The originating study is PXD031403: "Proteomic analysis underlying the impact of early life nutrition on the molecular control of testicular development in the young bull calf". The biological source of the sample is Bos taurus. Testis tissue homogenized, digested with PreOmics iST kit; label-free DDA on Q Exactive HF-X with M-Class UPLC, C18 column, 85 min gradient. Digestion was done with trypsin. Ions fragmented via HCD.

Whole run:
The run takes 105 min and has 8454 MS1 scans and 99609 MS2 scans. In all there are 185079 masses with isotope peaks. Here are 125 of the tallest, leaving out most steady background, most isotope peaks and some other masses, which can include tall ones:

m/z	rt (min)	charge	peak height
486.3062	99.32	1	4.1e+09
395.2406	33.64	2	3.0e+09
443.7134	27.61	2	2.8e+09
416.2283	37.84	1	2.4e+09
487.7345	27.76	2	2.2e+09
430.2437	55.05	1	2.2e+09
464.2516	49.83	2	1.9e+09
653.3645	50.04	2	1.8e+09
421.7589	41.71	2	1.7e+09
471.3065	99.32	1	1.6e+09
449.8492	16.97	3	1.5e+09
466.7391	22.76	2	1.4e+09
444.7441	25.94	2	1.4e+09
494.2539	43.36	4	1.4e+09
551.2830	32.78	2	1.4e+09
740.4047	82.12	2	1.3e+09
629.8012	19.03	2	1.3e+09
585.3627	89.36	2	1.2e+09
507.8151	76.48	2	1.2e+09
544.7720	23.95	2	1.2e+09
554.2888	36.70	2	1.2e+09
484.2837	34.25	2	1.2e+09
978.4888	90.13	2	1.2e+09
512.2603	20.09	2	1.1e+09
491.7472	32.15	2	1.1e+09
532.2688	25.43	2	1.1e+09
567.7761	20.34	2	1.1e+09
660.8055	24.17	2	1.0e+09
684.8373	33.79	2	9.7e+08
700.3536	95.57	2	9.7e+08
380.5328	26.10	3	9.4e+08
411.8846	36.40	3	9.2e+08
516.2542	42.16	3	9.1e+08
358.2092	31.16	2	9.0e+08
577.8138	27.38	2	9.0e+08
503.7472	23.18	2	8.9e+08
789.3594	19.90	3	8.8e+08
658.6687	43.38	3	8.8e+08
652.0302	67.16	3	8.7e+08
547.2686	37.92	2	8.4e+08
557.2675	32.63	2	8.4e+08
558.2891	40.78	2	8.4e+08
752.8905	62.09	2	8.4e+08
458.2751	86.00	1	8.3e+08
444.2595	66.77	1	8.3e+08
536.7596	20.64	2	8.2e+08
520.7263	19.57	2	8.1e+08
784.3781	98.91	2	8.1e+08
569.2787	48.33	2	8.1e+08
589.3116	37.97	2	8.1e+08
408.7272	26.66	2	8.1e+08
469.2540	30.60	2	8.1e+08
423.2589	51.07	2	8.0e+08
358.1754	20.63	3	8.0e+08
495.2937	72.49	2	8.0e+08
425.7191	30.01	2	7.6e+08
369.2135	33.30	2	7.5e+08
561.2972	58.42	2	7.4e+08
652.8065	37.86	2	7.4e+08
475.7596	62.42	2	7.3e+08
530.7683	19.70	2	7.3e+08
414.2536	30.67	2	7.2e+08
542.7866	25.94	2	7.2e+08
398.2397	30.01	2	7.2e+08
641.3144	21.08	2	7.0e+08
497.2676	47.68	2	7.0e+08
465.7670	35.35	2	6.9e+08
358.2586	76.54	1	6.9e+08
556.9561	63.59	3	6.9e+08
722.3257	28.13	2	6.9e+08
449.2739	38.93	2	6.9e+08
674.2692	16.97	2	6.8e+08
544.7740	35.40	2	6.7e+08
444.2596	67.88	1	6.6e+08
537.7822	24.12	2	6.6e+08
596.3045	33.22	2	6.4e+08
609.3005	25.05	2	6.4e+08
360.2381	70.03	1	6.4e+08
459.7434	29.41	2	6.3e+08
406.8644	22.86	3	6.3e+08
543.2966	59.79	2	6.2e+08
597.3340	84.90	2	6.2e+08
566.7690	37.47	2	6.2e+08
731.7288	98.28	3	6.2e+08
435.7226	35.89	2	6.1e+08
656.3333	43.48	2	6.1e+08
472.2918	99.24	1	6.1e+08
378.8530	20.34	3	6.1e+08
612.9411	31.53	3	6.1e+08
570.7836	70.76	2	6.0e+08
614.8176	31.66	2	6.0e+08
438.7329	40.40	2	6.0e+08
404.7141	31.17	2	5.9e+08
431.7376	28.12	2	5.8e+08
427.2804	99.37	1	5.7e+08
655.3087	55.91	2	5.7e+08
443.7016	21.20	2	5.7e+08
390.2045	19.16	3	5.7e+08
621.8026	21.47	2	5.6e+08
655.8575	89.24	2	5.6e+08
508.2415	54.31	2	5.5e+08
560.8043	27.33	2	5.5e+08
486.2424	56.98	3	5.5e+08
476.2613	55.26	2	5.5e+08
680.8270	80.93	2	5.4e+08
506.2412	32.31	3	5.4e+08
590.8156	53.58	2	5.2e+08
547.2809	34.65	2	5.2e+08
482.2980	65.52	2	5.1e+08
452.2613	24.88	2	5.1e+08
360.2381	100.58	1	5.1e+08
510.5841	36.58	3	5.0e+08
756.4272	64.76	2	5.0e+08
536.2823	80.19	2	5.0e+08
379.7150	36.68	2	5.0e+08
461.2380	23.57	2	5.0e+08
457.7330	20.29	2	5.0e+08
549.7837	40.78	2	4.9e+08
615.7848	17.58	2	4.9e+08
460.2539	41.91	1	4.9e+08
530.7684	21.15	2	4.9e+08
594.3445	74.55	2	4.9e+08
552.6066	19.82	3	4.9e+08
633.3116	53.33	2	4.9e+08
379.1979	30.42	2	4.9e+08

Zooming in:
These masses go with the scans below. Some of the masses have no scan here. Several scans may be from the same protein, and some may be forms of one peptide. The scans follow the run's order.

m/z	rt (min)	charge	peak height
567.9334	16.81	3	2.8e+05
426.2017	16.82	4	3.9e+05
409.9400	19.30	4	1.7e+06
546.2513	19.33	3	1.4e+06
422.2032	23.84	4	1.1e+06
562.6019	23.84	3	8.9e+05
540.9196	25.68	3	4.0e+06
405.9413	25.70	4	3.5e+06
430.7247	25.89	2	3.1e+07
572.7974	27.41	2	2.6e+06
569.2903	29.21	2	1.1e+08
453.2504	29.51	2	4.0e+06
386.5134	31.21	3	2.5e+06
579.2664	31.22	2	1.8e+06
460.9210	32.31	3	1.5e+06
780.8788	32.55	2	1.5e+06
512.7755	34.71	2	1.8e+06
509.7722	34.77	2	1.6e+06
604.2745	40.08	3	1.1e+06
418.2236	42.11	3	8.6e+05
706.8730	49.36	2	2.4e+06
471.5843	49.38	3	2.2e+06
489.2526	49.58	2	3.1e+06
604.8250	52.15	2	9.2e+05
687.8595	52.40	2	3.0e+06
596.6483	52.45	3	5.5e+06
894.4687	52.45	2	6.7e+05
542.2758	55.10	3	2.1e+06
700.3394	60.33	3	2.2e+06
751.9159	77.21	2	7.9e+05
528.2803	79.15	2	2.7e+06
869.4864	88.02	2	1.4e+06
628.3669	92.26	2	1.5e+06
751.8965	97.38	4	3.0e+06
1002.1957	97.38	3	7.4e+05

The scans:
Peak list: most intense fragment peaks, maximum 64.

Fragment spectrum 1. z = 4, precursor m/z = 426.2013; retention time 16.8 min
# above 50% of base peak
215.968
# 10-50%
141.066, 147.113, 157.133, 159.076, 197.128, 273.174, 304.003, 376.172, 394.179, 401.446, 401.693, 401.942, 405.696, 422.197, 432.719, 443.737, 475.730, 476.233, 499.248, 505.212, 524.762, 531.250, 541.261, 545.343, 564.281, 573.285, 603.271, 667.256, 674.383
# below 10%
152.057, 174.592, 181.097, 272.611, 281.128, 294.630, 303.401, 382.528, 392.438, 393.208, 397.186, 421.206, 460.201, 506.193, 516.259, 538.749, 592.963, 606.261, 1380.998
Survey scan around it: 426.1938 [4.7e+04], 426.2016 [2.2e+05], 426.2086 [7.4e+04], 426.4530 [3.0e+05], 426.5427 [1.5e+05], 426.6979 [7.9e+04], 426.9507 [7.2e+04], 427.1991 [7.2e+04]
Peptide candidates:
1. QQHQTEM[Oxidation]EELREK | 0.90
Identified fragments: 147.113 y(1); 545.343 y(4); 273.174 y(4)++; 674.383 y(5); 475.730 y(7)++; 394.179 b(3); 393.208 y(6)-H2O++; 443.737 y(7)-CH4SO++; 531.250 y(8)-H2O++; 376.172 b(3)-H2O; 505.212 b(4)-NH3; 606.261 b(5)-NH3; 506.193 b(8)-NH3++; 476.233 y(7)++ isotope

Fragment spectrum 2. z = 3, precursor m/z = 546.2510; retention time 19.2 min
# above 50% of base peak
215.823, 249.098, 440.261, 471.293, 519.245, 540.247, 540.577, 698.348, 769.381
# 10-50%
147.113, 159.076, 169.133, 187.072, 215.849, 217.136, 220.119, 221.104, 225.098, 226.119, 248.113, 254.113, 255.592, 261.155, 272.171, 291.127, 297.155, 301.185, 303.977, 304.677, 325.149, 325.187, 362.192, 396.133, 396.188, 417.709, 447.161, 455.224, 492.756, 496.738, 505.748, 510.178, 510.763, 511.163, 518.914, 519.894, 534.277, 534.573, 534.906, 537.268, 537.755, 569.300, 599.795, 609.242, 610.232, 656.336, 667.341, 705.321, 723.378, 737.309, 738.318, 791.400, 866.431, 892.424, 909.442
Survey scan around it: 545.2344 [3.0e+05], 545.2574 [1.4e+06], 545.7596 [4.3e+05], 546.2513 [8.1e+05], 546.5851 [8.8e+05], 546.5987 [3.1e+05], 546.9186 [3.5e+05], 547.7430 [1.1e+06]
Peptide candidates:
1. QHM[Oxidation]DVTGEDHPLNK | 0.99
Identified fragments: 147.113 y(1); 261.155 y(2); 471.293 y(4); 304.677 y(5)++; 723.378 y(6); 362.192 y(6)++; 909.442 y(8); 455.224 y(8)++; 505.748 y(9)++; 417.709 y(7)-H2O++; 496.738 y(9)-H2O++; 248.113 b(2)-H2O; 249.098 b(2)-NH3; 396.133 b(3)-NH3; 510.178 b(4)-H2O; 511.163 b(4)-NH3; 255.592 b(4)-H2O++; 609.242 b(5)-H2O; 610.232 b(5)-NH3; 737.309 b(13)-NH3++; 540.247 precursor-H2O+++; 540.577 precursor-NH3+++; 325.187 int PLN

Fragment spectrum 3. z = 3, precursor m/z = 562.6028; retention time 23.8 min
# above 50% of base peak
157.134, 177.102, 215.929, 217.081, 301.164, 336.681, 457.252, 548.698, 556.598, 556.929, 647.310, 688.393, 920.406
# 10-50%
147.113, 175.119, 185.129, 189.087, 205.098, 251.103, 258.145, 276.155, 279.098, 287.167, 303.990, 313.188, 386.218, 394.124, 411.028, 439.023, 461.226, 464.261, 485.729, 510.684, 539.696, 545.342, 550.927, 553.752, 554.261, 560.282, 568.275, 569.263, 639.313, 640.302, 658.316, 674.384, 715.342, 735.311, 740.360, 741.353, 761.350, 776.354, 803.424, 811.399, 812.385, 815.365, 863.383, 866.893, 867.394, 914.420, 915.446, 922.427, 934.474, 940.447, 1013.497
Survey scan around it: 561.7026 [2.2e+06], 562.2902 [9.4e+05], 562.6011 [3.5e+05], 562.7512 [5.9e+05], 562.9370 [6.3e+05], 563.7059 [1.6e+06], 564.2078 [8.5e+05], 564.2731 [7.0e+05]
Compared with scan 1, the neutral mass is about 15.99 Da lighter. The peaks in common include scan 1's y(1), y(4) and y(5).
Peptide candidates:
1. QQHQTEMEELREK | 0.99
Identified fragments: 147.113 y(1); 276.155 y(2); 545.342 y(4); 674.384 y(5); 803.424 y(6); 934.474 y(7); 715.342 y(11)++; 258.145 y(2)-H2O; 735.311 b(6)-NH3; 761.350 b(12)-H2O++; 556.598 precursor-H2O+++; 556.929 precursor-NH3+++
Likely also present: GFGSESGDNVR [z=2] - 175.119 y(1); 205.098 b(2); 560.282 y(5); 647.310 y(6); 776.354 y(7); 863.383 y(8); 920.406 y(9)

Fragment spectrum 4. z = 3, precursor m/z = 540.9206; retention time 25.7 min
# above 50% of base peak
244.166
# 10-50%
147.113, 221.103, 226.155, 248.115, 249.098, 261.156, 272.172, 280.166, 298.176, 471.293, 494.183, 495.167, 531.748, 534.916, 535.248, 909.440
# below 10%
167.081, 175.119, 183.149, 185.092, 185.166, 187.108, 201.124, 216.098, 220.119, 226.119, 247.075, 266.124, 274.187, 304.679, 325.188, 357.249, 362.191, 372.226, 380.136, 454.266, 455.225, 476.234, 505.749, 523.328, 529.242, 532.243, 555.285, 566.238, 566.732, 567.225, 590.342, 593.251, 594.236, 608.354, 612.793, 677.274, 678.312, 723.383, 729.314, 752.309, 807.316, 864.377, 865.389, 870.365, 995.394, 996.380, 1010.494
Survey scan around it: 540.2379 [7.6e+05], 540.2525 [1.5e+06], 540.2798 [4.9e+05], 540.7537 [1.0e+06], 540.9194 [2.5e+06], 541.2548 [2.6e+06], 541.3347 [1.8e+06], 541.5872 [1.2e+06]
Compared with scan 2, this peptide measures about 15.99 Da lighter. Recurring here: that scan's y(2), y(4), y(5)++, y(6), y(6)++, y(8), y(8)++ and y(9)++.
Peptide candidates:
1. QHMDVTGEDHPLNK | 0.99
Identified fragments: 147.113 y(1); 261.156 y(2); 471.293 y(4); 608.354 y(5); 304.679 y(5)++; 723.383 y(6); 362.191 y(6)++; 909.440 y(8); 455.225 y(8)++; 1010.494 y(9); 505.749 y(9)++; 555.285 y(10)++; 612.793 y(11)++; 678.312 y(12)++; 266.124 b(2); 454.266 y(4)-NH3; 248.115 b(2)-H2O; 249.098 b(2)-NH3; 380.136 b(3)-NH3; 494.183 b(4)-H2O; 495.167 b(4)-NH3; 593.251 b(5)-H2O; 594.236 b(5)-NH3; 752.309 b(7)-NH3; 995.394 b(9)-H2O; 996.380 b(9)-NH3; 566.732 b(10)-H2O++; 567.225 b(10)-NH3++; 729.314 b(13)-NH3++; 534.916 precursor-H2O+++; 535.248 precursor-NH3+++; 201.124 int VT; 247.075 int MD; 325.188 int PLN

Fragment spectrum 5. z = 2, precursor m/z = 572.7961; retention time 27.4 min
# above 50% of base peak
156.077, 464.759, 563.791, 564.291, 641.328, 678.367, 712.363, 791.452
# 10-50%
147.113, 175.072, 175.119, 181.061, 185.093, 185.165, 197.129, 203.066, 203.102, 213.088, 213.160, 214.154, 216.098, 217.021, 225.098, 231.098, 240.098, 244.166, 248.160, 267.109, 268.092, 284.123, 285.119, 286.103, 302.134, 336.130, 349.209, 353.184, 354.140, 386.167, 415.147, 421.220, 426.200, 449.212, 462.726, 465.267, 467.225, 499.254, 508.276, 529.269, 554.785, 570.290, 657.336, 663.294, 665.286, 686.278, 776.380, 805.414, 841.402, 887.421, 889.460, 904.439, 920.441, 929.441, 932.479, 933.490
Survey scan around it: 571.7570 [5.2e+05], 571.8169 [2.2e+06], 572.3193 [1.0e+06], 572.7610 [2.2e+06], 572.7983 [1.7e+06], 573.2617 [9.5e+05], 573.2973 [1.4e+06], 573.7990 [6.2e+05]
Peptide candidates:
1. ESHLSELTTK | 0.99
Identified fragments: 147.113 y(1); 248.160 y(2); 349.209 y(3); 678.367 y(6); 791.452 y(7); 464.759 y(8)++; 508.276 y(9)++; 354.140 b(3); 467.225 b(4); 336.130 b(3)-H2O; 665.286 b(6)-H2O; 563.791 precursor-H2O++; 564.291 precursor-H2O++ isotope

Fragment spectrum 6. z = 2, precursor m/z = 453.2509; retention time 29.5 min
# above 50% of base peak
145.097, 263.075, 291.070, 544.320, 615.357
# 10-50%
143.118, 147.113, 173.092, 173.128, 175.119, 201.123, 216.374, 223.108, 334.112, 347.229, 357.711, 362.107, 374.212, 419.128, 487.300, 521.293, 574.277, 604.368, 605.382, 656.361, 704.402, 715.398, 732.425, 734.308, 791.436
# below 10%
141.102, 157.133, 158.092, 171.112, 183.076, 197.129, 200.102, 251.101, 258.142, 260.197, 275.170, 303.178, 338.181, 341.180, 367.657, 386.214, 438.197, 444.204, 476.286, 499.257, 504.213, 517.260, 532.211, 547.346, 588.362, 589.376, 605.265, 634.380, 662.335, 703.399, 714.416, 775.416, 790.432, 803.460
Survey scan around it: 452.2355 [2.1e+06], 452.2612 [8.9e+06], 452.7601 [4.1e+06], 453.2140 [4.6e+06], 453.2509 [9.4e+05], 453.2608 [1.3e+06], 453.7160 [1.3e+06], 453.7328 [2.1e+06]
Peptide candidates:
1. EAAISSLSK | 0.90
Identified fragments: 147.113 y(1); 347.229 y(3); 521.293 y(5); 634.380 y(6); 183.076 b(2)-H2O; 173.092 a(2)

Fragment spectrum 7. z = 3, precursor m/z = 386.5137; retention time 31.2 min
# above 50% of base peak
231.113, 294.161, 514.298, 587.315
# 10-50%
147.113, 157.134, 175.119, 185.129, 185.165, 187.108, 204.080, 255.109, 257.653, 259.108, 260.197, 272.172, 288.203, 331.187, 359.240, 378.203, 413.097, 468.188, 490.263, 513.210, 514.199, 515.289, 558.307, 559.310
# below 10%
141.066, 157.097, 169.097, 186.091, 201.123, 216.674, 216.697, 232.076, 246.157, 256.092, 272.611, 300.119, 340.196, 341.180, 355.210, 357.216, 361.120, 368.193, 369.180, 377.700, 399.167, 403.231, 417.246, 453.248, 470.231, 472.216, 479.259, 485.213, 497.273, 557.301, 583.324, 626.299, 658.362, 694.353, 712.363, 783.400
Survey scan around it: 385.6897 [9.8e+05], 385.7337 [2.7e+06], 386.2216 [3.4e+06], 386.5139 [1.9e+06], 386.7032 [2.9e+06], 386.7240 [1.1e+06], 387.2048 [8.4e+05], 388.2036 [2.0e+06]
Peptide candidates:
1. DVC[Carbamidomethyl]AELDAHK | 0.90
Identified fragments: 147.113 y(1); 355.210 y(3); 470.231 y(4); 583.324 y(5); 712.363 y(6); 783.400 y(7); 472.216 y(8)++; 694.353 y(6)-H2O; 187.108 a(2)

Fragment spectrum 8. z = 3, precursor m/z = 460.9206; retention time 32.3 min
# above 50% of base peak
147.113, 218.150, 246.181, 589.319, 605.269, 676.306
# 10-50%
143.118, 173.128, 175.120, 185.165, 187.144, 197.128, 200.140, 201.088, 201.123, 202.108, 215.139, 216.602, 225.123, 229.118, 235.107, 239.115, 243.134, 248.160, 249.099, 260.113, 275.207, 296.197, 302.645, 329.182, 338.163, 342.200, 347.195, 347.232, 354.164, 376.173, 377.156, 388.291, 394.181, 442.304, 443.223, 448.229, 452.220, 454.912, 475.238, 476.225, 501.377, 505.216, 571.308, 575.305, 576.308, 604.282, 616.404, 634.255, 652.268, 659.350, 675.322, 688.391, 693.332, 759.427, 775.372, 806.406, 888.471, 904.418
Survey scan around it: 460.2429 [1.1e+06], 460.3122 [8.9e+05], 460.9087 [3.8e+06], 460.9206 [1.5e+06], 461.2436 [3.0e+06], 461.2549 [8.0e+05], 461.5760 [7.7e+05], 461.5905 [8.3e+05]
Peptide candidates:
1. EHQQELDIIKK | 0.99
Identified fragments: 147.113 y(1); 275.207 y(2); 388.291 y(3); 501.377 y(4); 616.404 y(5); 652.268 b(5); 249.099 b(2)-H2O; 377.156 b(3)-H2O; 505.216 b(4)-H2O; 634.255 b(5)-H2O; 239.115 a(2)
Likely also present: QQHVEAVELEAK [z=3] - 218.150 y(2); 347.195 y(3); 394.181 b(3); 589.319 y(5); 688.391 y(6); 693.332 b(6); 759.427 y(7); 888.471 y(8)

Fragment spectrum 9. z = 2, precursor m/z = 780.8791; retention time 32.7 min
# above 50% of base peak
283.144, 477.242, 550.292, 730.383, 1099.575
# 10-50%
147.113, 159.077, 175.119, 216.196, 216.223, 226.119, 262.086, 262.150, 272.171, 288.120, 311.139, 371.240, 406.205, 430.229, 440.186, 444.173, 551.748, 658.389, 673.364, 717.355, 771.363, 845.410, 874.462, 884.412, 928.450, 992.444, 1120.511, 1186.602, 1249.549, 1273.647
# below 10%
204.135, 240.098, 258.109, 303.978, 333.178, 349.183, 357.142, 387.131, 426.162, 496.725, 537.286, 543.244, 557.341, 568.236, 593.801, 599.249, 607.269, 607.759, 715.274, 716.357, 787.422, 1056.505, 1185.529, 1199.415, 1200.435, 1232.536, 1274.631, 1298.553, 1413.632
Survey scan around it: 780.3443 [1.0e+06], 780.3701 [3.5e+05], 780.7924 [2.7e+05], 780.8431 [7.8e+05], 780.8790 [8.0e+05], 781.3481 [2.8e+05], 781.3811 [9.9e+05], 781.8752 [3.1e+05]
Peptide candidates:
1. SAESSPQSETSVVPR | 0.99
Identified fragments: 175.119 y(1); 272.171 y(2); 371.240 y(3); 557.341 y(5); 658.389 y(6); 874.462 y(8); 1099.575 y(10); 550.292 y(10)++; 1186.602 y(11); 593.801 y(11)++; 1273.647 y(12); 159.077 b(2); 288.120 b(3); 357.142 b(4)-H2O; 444.173 b(5)-H2O; 543.244 int PQSET

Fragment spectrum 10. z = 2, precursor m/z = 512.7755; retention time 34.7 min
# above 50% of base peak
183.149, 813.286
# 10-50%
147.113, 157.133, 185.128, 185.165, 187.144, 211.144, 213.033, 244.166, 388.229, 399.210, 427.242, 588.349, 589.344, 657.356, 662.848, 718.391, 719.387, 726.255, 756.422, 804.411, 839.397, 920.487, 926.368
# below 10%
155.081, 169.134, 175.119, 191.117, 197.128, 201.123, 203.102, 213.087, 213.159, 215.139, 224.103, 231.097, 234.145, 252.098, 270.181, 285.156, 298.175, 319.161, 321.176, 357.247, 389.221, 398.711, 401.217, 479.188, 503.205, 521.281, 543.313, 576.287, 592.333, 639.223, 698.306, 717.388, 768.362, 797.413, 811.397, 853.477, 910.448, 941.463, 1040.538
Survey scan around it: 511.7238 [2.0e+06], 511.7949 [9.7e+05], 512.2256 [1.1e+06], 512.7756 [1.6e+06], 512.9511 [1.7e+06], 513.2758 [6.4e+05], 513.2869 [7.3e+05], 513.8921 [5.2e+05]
Peptide candidates:
1. NGPVNADLPK | 0.99
Identified fragments: 147.113 y(1); 244.166 y(2); 357.247 y(3); 543.313 y(5); 657.356 y(6); 756.422 y(7); 853.477 y(8); 427.242 y(8)++; 252.098 b(3)-NH3

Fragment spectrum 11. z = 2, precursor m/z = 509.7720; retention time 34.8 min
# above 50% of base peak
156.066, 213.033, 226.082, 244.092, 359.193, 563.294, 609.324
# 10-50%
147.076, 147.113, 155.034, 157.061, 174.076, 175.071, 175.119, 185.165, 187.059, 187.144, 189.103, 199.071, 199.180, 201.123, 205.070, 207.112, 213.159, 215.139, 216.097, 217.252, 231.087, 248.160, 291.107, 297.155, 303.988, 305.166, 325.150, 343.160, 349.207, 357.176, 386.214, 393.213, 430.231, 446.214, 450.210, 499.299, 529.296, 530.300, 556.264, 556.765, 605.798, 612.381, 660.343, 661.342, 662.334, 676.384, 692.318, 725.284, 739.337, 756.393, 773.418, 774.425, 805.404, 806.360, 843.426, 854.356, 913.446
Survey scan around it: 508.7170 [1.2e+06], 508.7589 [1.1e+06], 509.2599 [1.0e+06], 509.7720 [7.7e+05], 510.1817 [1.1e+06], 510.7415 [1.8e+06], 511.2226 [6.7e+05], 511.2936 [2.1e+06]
Peptide candidates:
1. ENVILQM[Oxidation]R | 0.99
Identified fragments: 175.119 y(1); 450.210 y(3); 563.294 y(4); 676.384 y(5); 244.092 b(2); 343.160 b(3); 386.214 y(3)-CH4SO; 499.299 y(4)-CH4SO; 612.381 y(5)-CH4SO; 226.082 b(2)-H2O; 325.150 b(3)-H2O; 216.097 a(2)
Likely also present: NEIMVAPDK [z=2] - 147.113 y(1); 357.176 b(3); 359.193 y(3); 430.231 y(4); 529.296 y(5); 773.418 y(7)

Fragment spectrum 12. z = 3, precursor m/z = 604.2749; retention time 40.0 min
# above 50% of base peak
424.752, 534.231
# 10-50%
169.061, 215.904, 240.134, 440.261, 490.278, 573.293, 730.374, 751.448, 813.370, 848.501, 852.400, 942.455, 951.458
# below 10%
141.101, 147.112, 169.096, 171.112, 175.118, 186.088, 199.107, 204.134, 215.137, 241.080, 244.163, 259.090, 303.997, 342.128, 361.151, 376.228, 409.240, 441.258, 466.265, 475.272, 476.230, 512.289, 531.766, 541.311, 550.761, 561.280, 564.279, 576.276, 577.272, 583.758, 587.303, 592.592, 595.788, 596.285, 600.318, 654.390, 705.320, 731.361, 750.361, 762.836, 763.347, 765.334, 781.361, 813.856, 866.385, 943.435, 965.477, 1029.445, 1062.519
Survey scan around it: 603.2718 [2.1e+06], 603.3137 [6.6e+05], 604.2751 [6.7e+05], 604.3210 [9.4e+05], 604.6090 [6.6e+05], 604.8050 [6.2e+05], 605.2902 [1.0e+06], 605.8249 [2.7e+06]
Peptide candidates:
1. GQTC[Carbamidomethyl]VVHYTGM[Oxidation]LEDGK | 0.90
Identified fragments: 147.112 y(1); 204.134 y(2); 561.280 y(5); 765.334 y(7); 866.385 y(8); 1029.445 y(9); 583.758 y(10)++; 762.836 y(13)++; 813.370 y(14)++; 186.088 b(2); 781.361 y(14)-CH4SO++; 169.061 b(2)-NH3

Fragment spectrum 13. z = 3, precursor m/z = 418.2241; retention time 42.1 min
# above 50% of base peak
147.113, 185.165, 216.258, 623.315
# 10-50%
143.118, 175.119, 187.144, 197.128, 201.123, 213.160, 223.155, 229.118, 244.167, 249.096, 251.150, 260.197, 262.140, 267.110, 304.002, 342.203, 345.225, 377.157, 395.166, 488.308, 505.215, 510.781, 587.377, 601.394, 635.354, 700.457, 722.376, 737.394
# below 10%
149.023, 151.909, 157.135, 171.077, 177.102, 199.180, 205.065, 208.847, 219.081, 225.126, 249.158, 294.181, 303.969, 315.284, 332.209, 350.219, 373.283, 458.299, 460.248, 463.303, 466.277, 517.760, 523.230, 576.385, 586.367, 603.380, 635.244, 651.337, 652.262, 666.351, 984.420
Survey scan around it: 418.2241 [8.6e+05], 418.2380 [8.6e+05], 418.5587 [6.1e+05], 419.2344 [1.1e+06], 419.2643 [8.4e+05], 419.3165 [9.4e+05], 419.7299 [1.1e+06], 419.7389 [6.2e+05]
Relative to scan 8, this peptide measures about 128.09 Da lighter. The peaks in common include that scan's b(5) and y(1). Moved by the same mass: that scan's y(3) to 260.197 (y(2) here), y(4) to 373.283 (y(3) here), y(5) to 488.308 (y(4) here).
Peptide candidates:
1. EHQQELDIIK | 0.99
Identified fragments: 147.113 y(1); 260.197 y(2); 373.283 y(3); 187.144 y(3)++; 488.308 y(4); 601.394 y(5); 267.110 b(2); 395.166 b(3); 523.230 b(4); 652.262 b(5); 249.096 b(2)-H2O; 377.157 b(3)-H2O; 505.215 b(4)-H2O; 635.244 b(5)-NH3; 342.203 int LDI

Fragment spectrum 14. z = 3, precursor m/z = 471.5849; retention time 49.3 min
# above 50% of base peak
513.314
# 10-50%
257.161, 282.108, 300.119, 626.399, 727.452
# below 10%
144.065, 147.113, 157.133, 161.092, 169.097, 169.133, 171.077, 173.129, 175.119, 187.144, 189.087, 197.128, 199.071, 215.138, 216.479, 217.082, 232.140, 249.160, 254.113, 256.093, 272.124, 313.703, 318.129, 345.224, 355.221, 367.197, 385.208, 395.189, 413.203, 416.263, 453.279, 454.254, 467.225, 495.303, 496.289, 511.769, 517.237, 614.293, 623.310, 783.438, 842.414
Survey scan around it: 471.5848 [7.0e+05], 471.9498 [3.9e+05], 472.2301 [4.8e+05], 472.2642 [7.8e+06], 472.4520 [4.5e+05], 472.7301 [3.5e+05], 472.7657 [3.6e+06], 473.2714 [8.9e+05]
Peptide candidates:
1. TSALEQADHLSIK | 0.90
Identified fragments: 147.113 y(1); 783.438 y(7); 189.087 b(2); 511.769 y(9)-H2O++; 171.077 b(2)-H2O; 161.092 a(2)

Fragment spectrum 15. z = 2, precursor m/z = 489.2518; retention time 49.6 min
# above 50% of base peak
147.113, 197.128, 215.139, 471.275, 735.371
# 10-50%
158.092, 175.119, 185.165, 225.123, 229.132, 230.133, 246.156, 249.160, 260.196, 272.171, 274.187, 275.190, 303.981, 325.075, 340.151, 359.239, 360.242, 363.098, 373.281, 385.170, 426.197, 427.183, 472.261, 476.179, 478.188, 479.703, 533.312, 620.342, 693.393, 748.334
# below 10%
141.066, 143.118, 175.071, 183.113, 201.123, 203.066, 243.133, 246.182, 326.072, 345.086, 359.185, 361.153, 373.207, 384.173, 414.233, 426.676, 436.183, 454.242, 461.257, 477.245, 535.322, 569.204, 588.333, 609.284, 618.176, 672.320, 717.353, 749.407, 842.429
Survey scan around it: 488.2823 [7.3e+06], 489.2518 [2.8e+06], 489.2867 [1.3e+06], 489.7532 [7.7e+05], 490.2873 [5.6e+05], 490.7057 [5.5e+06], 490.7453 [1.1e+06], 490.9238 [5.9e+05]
Peptide candidates:
1. ELDSC[Carbamidomethyl]LLK | 0.99
Identified fragments: 147.113 y(1); 260.196 y(2); 373.281 y(3); 533.312 y(4); 620.342 y(5); 735.371 y(6); 243.133 b(2); 717.353 y(6)-H2O; 359.185 y(6)-H2O++; 225.123 b(2)-H2O; 340.151 b(3)-H2O; 427.183 b(4)-H2O; 215.139 a(2); 345.086 int DSC[Carbamidomethyl]-H2O; 361.153 int SC[Carbamidomethyl]L; 363.098 int DSC[Carbamidomethyl]; 476.179 int LDSC[Carbamidomethyl]

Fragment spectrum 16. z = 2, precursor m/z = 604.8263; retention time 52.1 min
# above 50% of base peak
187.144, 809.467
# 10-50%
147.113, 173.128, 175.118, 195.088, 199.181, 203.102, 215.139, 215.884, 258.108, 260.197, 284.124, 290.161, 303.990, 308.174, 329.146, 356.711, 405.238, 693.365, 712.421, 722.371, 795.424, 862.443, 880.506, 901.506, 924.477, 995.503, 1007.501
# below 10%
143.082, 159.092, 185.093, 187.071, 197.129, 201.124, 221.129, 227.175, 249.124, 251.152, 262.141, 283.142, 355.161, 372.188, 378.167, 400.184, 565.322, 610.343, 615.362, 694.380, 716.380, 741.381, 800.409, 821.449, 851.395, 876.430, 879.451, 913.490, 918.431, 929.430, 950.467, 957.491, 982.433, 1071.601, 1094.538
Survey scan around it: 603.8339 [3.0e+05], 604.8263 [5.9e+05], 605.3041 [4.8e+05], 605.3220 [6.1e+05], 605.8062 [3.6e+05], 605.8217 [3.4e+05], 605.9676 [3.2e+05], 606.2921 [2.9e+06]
Peptide candidates:
1. ADAAAPPPPFVR | 0.99
Identified fragments: 175.118 y(1); 615.362 y(5); 712.421 y(6); 356.711 y(6)++; 809.467 y(7); 405.238 y(7)++; 880.506 y(8); 187.071 b(2); 258.108 b(3); 329.146 b(4); 400.184 b(5); 372.188 a(5)

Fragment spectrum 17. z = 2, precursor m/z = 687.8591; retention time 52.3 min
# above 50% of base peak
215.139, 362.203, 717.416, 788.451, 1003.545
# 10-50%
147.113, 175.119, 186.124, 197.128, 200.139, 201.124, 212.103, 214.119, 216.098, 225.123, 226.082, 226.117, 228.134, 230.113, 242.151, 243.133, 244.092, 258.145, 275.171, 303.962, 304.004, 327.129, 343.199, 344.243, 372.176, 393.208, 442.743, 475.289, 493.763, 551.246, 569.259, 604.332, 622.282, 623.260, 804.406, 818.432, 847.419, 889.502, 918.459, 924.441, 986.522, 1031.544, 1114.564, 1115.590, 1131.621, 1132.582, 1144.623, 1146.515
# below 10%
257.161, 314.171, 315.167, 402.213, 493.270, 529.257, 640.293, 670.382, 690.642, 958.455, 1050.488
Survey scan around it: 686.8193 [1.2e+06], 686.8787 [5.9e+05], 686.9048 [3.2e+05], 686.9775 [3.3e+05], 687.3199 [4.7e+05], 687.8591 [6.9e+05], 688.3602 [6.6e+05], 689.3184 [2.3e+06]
Peptide candidates:
1. ELENTALELSQK | 0.99
Identified fragments: 147.113 y(1); 275.171 y(2); 362.203 y(3); 475.289 y(4); 604.332 y(5); 717.416 y(6); 788.451 y(7); 889.502 y(8); 1003.545 y(9); 1132.582 y(10); 243.133 b(2); 372.176 b(3); 257.161 y(2)-H2O; 258.145 y(2)-NH3; 986.522 y(9)-NH3; 493.270 y(9)-H2O++; 493.763 y(9)-NH3++; 1114.564 y(10)-H2O; 225.123 b(2)-H2O; 569.259 b(5)-H2O; 640.293 b(6)-H2O; 215.139 a(2); 201.124 int LS; 216.098 int NT; 226.082 int EN-H2O; 244.092 int EN; 314.171 int ALE

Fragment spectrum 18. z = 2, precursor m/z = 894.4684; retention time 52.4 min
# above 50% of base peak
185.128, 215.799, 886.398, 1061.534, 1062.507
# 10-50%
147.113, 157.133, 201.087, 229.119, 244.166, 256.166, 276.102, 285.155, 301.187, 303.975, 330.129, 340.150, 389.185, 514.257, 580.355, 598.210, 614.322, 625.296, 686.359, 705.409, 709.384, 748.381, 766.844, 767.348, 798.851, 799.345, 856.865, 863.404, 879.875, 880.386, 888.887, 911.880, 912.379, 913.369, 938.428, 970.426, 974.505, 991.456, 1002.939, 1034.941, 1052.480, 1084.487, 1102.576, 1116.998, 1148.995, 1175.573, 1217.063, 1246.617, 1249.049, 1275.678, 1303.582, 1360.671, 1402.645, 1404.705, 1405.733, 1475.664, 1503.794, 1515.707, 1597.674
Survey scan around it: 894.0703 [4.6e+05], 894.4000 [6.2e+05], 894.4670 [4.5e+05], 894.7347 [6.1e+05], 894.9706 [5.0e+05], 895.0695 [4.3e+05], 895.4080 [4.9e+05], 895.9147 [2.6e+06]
Peptide candidates:
1. GVQVETISPGDGRTFPK | 0.98
Identified fragments: 147.113 y(1); 244.166 y(2); 705.409 y(6); 974.505 y(9); 1061.534 y(10); 1275.678 y(12); 1404.705 y(13); 1503.794 y(14); 285.155 b(3); 614.322 b(6); 709.384 b(7)-H2O
Likely also present: QGEDNALAQDTEELEK [z=2] - 863.404 y(7); 991.456 y(8); 1175.573 y(10); 1246.617 y(11)

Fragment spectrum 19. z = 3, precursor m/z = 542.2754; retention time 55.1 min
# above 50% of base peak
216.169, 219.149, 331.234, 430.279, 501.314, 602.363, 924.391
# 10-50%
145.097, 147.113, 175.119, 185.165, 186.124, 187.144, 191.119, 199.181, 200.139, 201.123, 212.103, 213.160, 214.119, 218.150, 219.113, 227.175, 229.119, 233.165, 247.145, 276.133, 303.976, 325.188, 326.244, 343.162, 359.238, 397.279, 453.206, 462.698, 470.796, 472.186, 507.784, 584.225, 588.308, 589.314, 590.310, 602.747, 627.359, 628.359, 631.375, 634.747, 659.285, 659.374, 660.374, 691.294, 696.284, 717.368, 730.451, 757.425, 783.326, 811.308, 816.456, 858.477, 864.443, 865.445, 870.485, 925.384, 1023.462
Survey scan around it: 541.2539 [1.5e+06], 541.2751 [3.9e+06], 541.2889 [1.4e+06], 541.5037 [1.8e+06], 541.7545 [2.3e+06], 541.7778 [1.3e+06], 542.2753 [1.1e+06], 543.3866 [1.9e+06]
Peptide candidates:
1. LDSHPC[Carbamidomethyl]VDVTAAALR | 0.99
Identified fragments: 175.119 y(1); 359.238 y(3); 430.279 y(4); 501.314 y(5); 602.363 y(6); 816.456 y(8); 229.119 b(2); 453.206 b(4); 924.391 b(8); 462.698 b(8)++; 1023.462 b(9); 201.123 a(2); 214.119 int AAA; 472.186 int PC[Carbamidomethyl]VD

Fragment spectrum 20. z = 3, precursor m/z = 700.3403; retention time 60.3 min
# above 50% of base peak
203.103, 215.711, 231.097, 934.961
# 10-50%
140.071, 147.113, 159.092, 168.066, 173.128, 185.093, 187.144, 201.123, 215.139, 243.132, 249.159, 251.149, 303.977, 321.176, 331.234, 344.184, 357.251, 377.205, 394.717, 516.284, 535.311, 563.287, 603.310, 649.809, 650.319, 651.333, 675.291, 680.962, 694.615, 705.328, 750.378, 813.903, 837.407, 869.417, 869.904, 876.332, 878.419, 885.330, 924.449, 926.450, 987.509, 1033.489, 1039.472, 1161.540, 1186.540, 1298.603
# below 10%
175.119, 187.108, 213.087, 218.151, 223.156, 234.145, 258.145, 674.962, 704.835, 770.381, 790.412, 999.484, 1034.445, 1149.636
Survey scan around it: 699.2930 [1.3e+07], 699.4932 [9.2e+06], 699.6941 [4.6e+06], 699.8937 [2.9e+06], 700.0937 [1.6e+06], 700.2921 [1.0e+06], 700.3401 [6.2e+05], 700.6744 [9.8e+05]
Peptide candidates:
1. TELESLQHQQDNIWTEK | 0.99
Identified fragments: 147.113 y(1); 377.205 y(3); 563.287 y(4); 790.412 y(6); 1033.489 y(8); 1161.540 y(9); 1298.603 y(10); 649.809 y(10)++; 770.381 y(12)++; 813.903 y(13)++; 878.419 y(14)++; 934.961 y(15)++; 999.484 y(16)++; 231.097 b(2); 344.184 b(3); 258.145 y(2)-H2O; 704.835 y(11)-H2O++; 705.328 y(11)-NH3++; 869.417 y(14)-H2O++; 869.904 y(14)-NH3++; 926.450 y(15)-NH3++; 213.087 b(2)-H2O; 203.103 a(2); 173.128 int SL-CO; 201.123 int SL; 243.132 int EL; 159.092 immonium W
Likely also present: LTFDSSFSPNTGK [z=2] - 215.139 b(2); 603.310 y(6); 750.378 y(7); 837.407 y(8); 924.449 y(9); 1039.472 y(10); 1186.540 y(11)

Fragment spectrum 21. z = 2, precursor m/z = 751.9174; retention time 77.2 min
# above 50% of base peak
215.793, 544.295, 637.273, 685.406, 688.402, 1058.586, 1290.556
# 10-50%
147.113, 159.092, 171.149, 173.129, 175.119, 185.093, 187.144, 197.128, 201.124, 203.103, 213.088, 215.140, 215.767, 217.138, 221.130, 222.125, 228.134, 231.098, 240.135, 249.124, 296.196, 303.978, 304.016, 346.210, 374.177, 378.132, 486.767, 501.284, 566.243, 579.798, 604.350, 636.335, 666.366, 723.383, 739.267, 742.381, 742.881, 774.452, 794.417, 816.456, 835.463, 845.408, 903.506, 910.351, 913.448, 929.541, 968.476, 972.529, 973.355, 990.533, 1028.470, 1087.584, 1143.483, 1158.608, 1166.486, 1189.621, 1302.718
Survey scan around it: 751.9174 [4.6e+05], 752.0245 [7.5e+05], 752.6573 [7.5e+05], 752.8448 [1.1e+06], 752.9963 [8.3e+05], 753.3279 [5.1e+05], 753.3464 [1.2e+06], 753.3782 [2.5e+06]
Peptide candidates:
1. VTIMELQTQLAQK | 0.99
Identified fragments: 147.113 y(1); 346.210 y(3); 688.402 y(6); 816.456 y(7); 929.541 y(8); 1058.586 y(9); 1189.621 y(10); 1302.718 y(11); 201.124 b(2); 296.196 b(3)-H2O; 173.129 a(2); 374.177 int IME

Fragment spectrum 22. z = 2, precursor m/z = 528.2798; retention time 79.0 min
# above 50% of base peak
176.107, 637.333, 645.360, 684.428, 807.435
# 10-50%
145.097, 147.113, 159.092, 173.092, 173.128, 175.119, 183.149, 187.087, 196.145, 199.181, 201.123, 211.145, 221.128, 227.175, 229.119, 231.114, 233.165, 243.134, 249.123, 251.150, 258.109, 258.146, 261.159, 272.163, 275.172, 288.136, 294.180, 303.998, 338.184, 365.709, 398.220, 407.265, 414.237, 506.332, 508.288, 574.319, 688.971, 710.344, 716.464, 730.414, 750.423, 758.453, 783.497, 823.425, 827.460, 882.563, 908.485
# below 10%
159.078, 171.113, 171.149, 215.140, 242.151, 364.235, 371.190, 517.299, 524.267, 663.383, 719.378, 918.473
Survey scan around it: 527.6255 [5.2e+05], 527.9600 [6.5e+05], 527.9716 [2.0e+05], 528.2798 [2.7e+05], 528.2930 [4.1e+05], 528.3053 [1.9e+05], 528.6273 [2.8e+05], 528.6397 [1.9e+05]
Peptide candidates:
1. FTGLESVFR | 0.99
Identified fragments: 175.119 y(1); 508.288 y(4); 637.333 y(5); 750.423 y(6); 807.435 y(7); 908.485 y(8); 249.123 b(2); 231.114 b(2)-H2O; 288.136 b(3)-H2O; 221.128 a(2); 272.163 int TGL

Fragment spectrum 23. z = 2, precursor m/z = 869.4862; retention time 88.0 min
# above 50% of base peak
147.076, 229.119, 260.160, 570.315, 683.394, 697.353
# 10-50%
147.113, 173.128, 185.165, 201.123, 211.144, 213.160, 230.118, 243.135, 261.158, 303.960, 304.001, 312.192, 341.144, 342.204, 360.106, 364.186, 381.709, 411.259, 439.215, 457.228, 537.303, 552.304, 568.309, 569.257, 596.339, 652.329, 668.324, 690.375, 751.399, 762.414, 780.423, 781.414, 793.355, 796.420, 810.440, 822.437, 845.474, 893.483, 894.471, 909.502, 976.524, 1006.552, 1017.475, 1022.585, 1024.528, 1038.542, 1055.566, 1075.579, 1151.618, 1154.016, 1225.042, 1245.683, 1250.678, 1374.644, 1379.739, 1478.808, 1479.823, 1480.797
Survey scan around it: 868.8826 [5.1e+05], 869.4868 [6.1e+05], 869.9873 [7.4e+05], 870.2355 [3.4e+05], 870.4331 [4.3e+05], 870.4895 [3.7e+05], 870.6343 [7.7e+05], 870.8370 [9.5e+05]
Peptide candidates: no peptide assigned

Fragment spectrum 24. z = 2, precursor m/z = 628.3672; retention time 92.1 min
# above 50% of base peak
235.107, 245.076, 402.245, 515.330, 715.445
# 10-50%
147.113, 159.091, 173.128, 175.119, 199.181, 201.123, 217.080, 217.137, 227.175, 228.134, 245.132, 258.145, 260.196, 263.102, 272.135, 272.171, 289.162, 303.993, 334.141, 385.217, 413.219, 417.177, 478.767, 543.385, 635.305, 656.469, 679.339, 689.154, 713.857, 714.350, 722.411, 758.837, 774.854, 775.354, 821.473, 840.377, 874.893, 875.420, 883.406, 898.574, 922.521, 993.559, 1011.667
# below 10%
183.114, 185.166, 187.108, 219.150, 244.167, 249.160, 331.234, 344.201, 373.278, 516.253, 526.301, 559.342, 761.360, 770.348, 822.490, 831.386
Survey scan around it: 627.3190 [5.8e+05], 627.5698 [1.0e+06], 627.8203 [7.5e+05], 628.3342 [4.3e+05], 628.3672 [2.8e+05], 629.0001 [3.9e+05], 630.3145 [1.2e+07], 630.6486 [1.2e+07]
Peptide candidates:
1. DEINQLGLLLK | 0.99
Identified fragments: 147.113 y(1); 260.196 y(2); 373.278 y(3); 543.385 y(5); 656.469 y(6); 898.574 y(8); 245.076 b(2); 217.080 a(2)
Likely also present: DFATVYVEAIK [z=2] - 263.102 b(2); 331.234 y(3); 334.141 b(3); 559.342 y(5); 722.411 y(6); 821.473 y(7); 922.521 y(8); 993.559 y(9)

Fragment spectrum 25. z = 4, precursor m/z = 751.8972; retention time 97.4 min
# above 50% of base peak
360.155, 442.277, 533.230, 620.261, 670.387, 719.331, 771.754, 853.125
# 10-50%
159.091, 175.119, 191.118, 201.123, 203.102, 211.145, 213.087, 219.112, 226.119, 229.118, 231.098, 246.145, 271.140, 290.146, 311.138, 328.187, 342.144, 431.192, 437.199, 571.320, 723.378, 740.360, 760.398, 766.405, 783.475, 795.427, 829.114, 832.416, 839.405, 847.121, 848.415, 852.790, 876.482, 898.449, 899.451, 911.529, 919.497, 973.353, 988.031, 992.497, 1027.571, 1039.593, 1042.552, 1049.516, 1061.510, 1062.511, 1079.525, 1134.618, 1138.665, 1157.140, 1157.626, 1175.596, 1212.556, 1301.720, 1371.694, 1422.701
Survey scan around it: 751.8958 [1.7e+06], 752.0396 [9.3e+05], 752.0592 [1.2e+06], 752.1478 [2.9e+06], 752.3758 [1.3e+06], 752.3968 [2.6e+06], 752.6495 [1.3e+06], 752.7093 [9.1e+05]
Peptide candidates:
1. ETFAATAPQLHSNVVHYVQQIVEPLGR | 0.99
Identified fragments: 175.119 y(1); 442.277 y(4); 571.320 y(5); 670.387 y(6); 783.475 y(7); 911.529 y(8); 1039.593 y(9); 1138.665 y(10); 1301.720 y(11); 919.497 y(16)++; 988.031 y(17)++; 1157.140 y(20)++; 771.754 y(20)+++; 795.427 y(21)+++; 829.114 y(22)+++; 852.790 y(23)+++; 876.482 y(24)+++; 231.098 b(2); 213.087 b(2)-H2O; 360.155 b(3)-H2O; 431.192 b(4)-H2O; 203.102 a(2); 853.125 y(23)+++ isotope
Likely also present: GVNWAAFHPTMPLIVSGADDR [z=3] - 271.140 b(3); 290.146 y(2); 533.230 y(5); 620.261 y(6); 719.331 y(7); 832.416 y(8); 1042.552 y(10); 1212.556 b(11); 1371.694 y(13); 1422.701 b(13)

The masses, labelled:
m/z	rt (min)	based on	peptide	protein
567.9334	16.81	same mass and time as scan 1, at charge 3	QQHQTEM[Oxidation]EELREK	GOLGA4
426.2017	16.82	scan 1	QQHQTEM[Oxidation]EELREK	GOLGA4
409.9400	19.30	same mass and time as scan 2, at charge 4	QHM[Oxidation]DVTGEDHPLNK	AP-B
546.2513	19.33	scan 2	QHM[Oxidation]DVTGEDHPLNK	AP-B
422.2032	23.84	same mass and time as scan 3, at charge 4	QQHQTEMEELREK	GOLGA4
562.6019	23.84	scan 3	QQHQTEMEELREK	GOLGA4
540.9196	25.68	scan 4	QHMDVTGEDHPLNK	AP-B
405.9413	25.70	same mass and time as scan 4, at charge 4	QHMDVTGEDHPLNK	AP-B
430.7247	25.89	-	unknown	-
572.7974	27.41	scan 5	ESHLSELTTK	GOLGA4
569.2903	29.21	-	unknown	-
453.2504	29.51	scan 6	EAAISSLSK	GOLGA4
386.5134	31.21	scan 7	DVC[Carbamidomethyl]AELDAHK	GOLGA4
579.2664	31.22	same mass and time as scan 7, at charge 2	DVC[Carbamidomethyl]AELDAHK	GOLGA4
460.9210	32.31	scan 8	EHQQELDIIKK	GOLGA4
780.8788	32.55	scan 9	SAESSPQSETSVVPR	GOLGA4
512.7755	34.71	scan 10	NGPVNADLPK	GOLGA4
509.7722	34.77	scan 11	ENVILQM[Oxidation]R	GOLGA4
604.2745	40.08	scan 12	GQTC[Carbamidomethyl]VVHYTGM[Oxidation]LEDGK	FKBP1A
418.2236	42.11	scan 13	EHQQELDIIK	GOLGA4
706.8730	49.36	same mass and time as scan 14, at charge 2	TSALEQADHLSIK	GOLGA4
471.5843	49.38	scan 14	TSALEQADHLSIK	GOLGA4
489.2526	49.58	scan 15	ELDSC[Carbamidomethyl]LLK	GOLGA4
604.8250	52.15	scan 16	ADAAAPPPPFVR	DUSP28
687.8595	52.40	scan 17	ELENTALELSQK	GOLGA4
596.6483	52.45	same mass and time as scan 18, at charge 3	GVQVETISPGDGRTFPK	FKBP1A
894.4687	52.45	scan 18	GVQVETISPGDGRTFPK	FKBP1A
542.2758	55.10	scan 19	LDSHPC[Carbamidomethyl]VDVTAAALR	AP-B
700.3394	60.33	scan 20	TELESLQHQQDNIWTEK	GOLGA4
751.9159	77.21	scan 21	VTIMELQTQLAQK	GOLGA4
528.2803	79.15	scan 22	FTGLESVFR	PTGR3
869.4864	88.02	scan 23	unknown	-
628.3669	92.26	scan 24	DEINQLGLLLK	GOLGA4
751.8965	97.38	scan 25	ETFAATAPQLHSNVVHYVQQIVEPLGR	AP-B
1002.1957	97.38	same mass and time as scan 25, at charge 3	ETFAATAPQLHSNVVHYVQQIVEPLGR	AP-B

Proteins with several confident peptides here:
- Scans 1, 3, 5, 6, 7, 8, 9, 10, 11, 13, 14, 15, 17, 20, 21 and 24: 15 peptides of Golgin A4 (GOLGA4, A0A3Q1N365). These scans cover residues 287-296, 662-678, 684-696, 804-814, 899-908, 958-965, 1032-1043, 1441-1449, 1477-1489, 1719-1728, 1745-1759, 1907-1914, 2008-2018 and 2152-2164 of its 2359 residues.
- Scans 2, 4, 19 and 25: 3 peptides of Aminopeptidase B (AP-B, A2T1U6). These scans cover residues 76-90, 379-392 and 622-648 of its 648 residues.
- Scans 12 and 18: 2 peptides of Peptidyl-prolyl cis-trans isomerase FKBP1A (FKBP1A, P18203). These scans cover residues 2-18 and 20-35 of its 108 residues.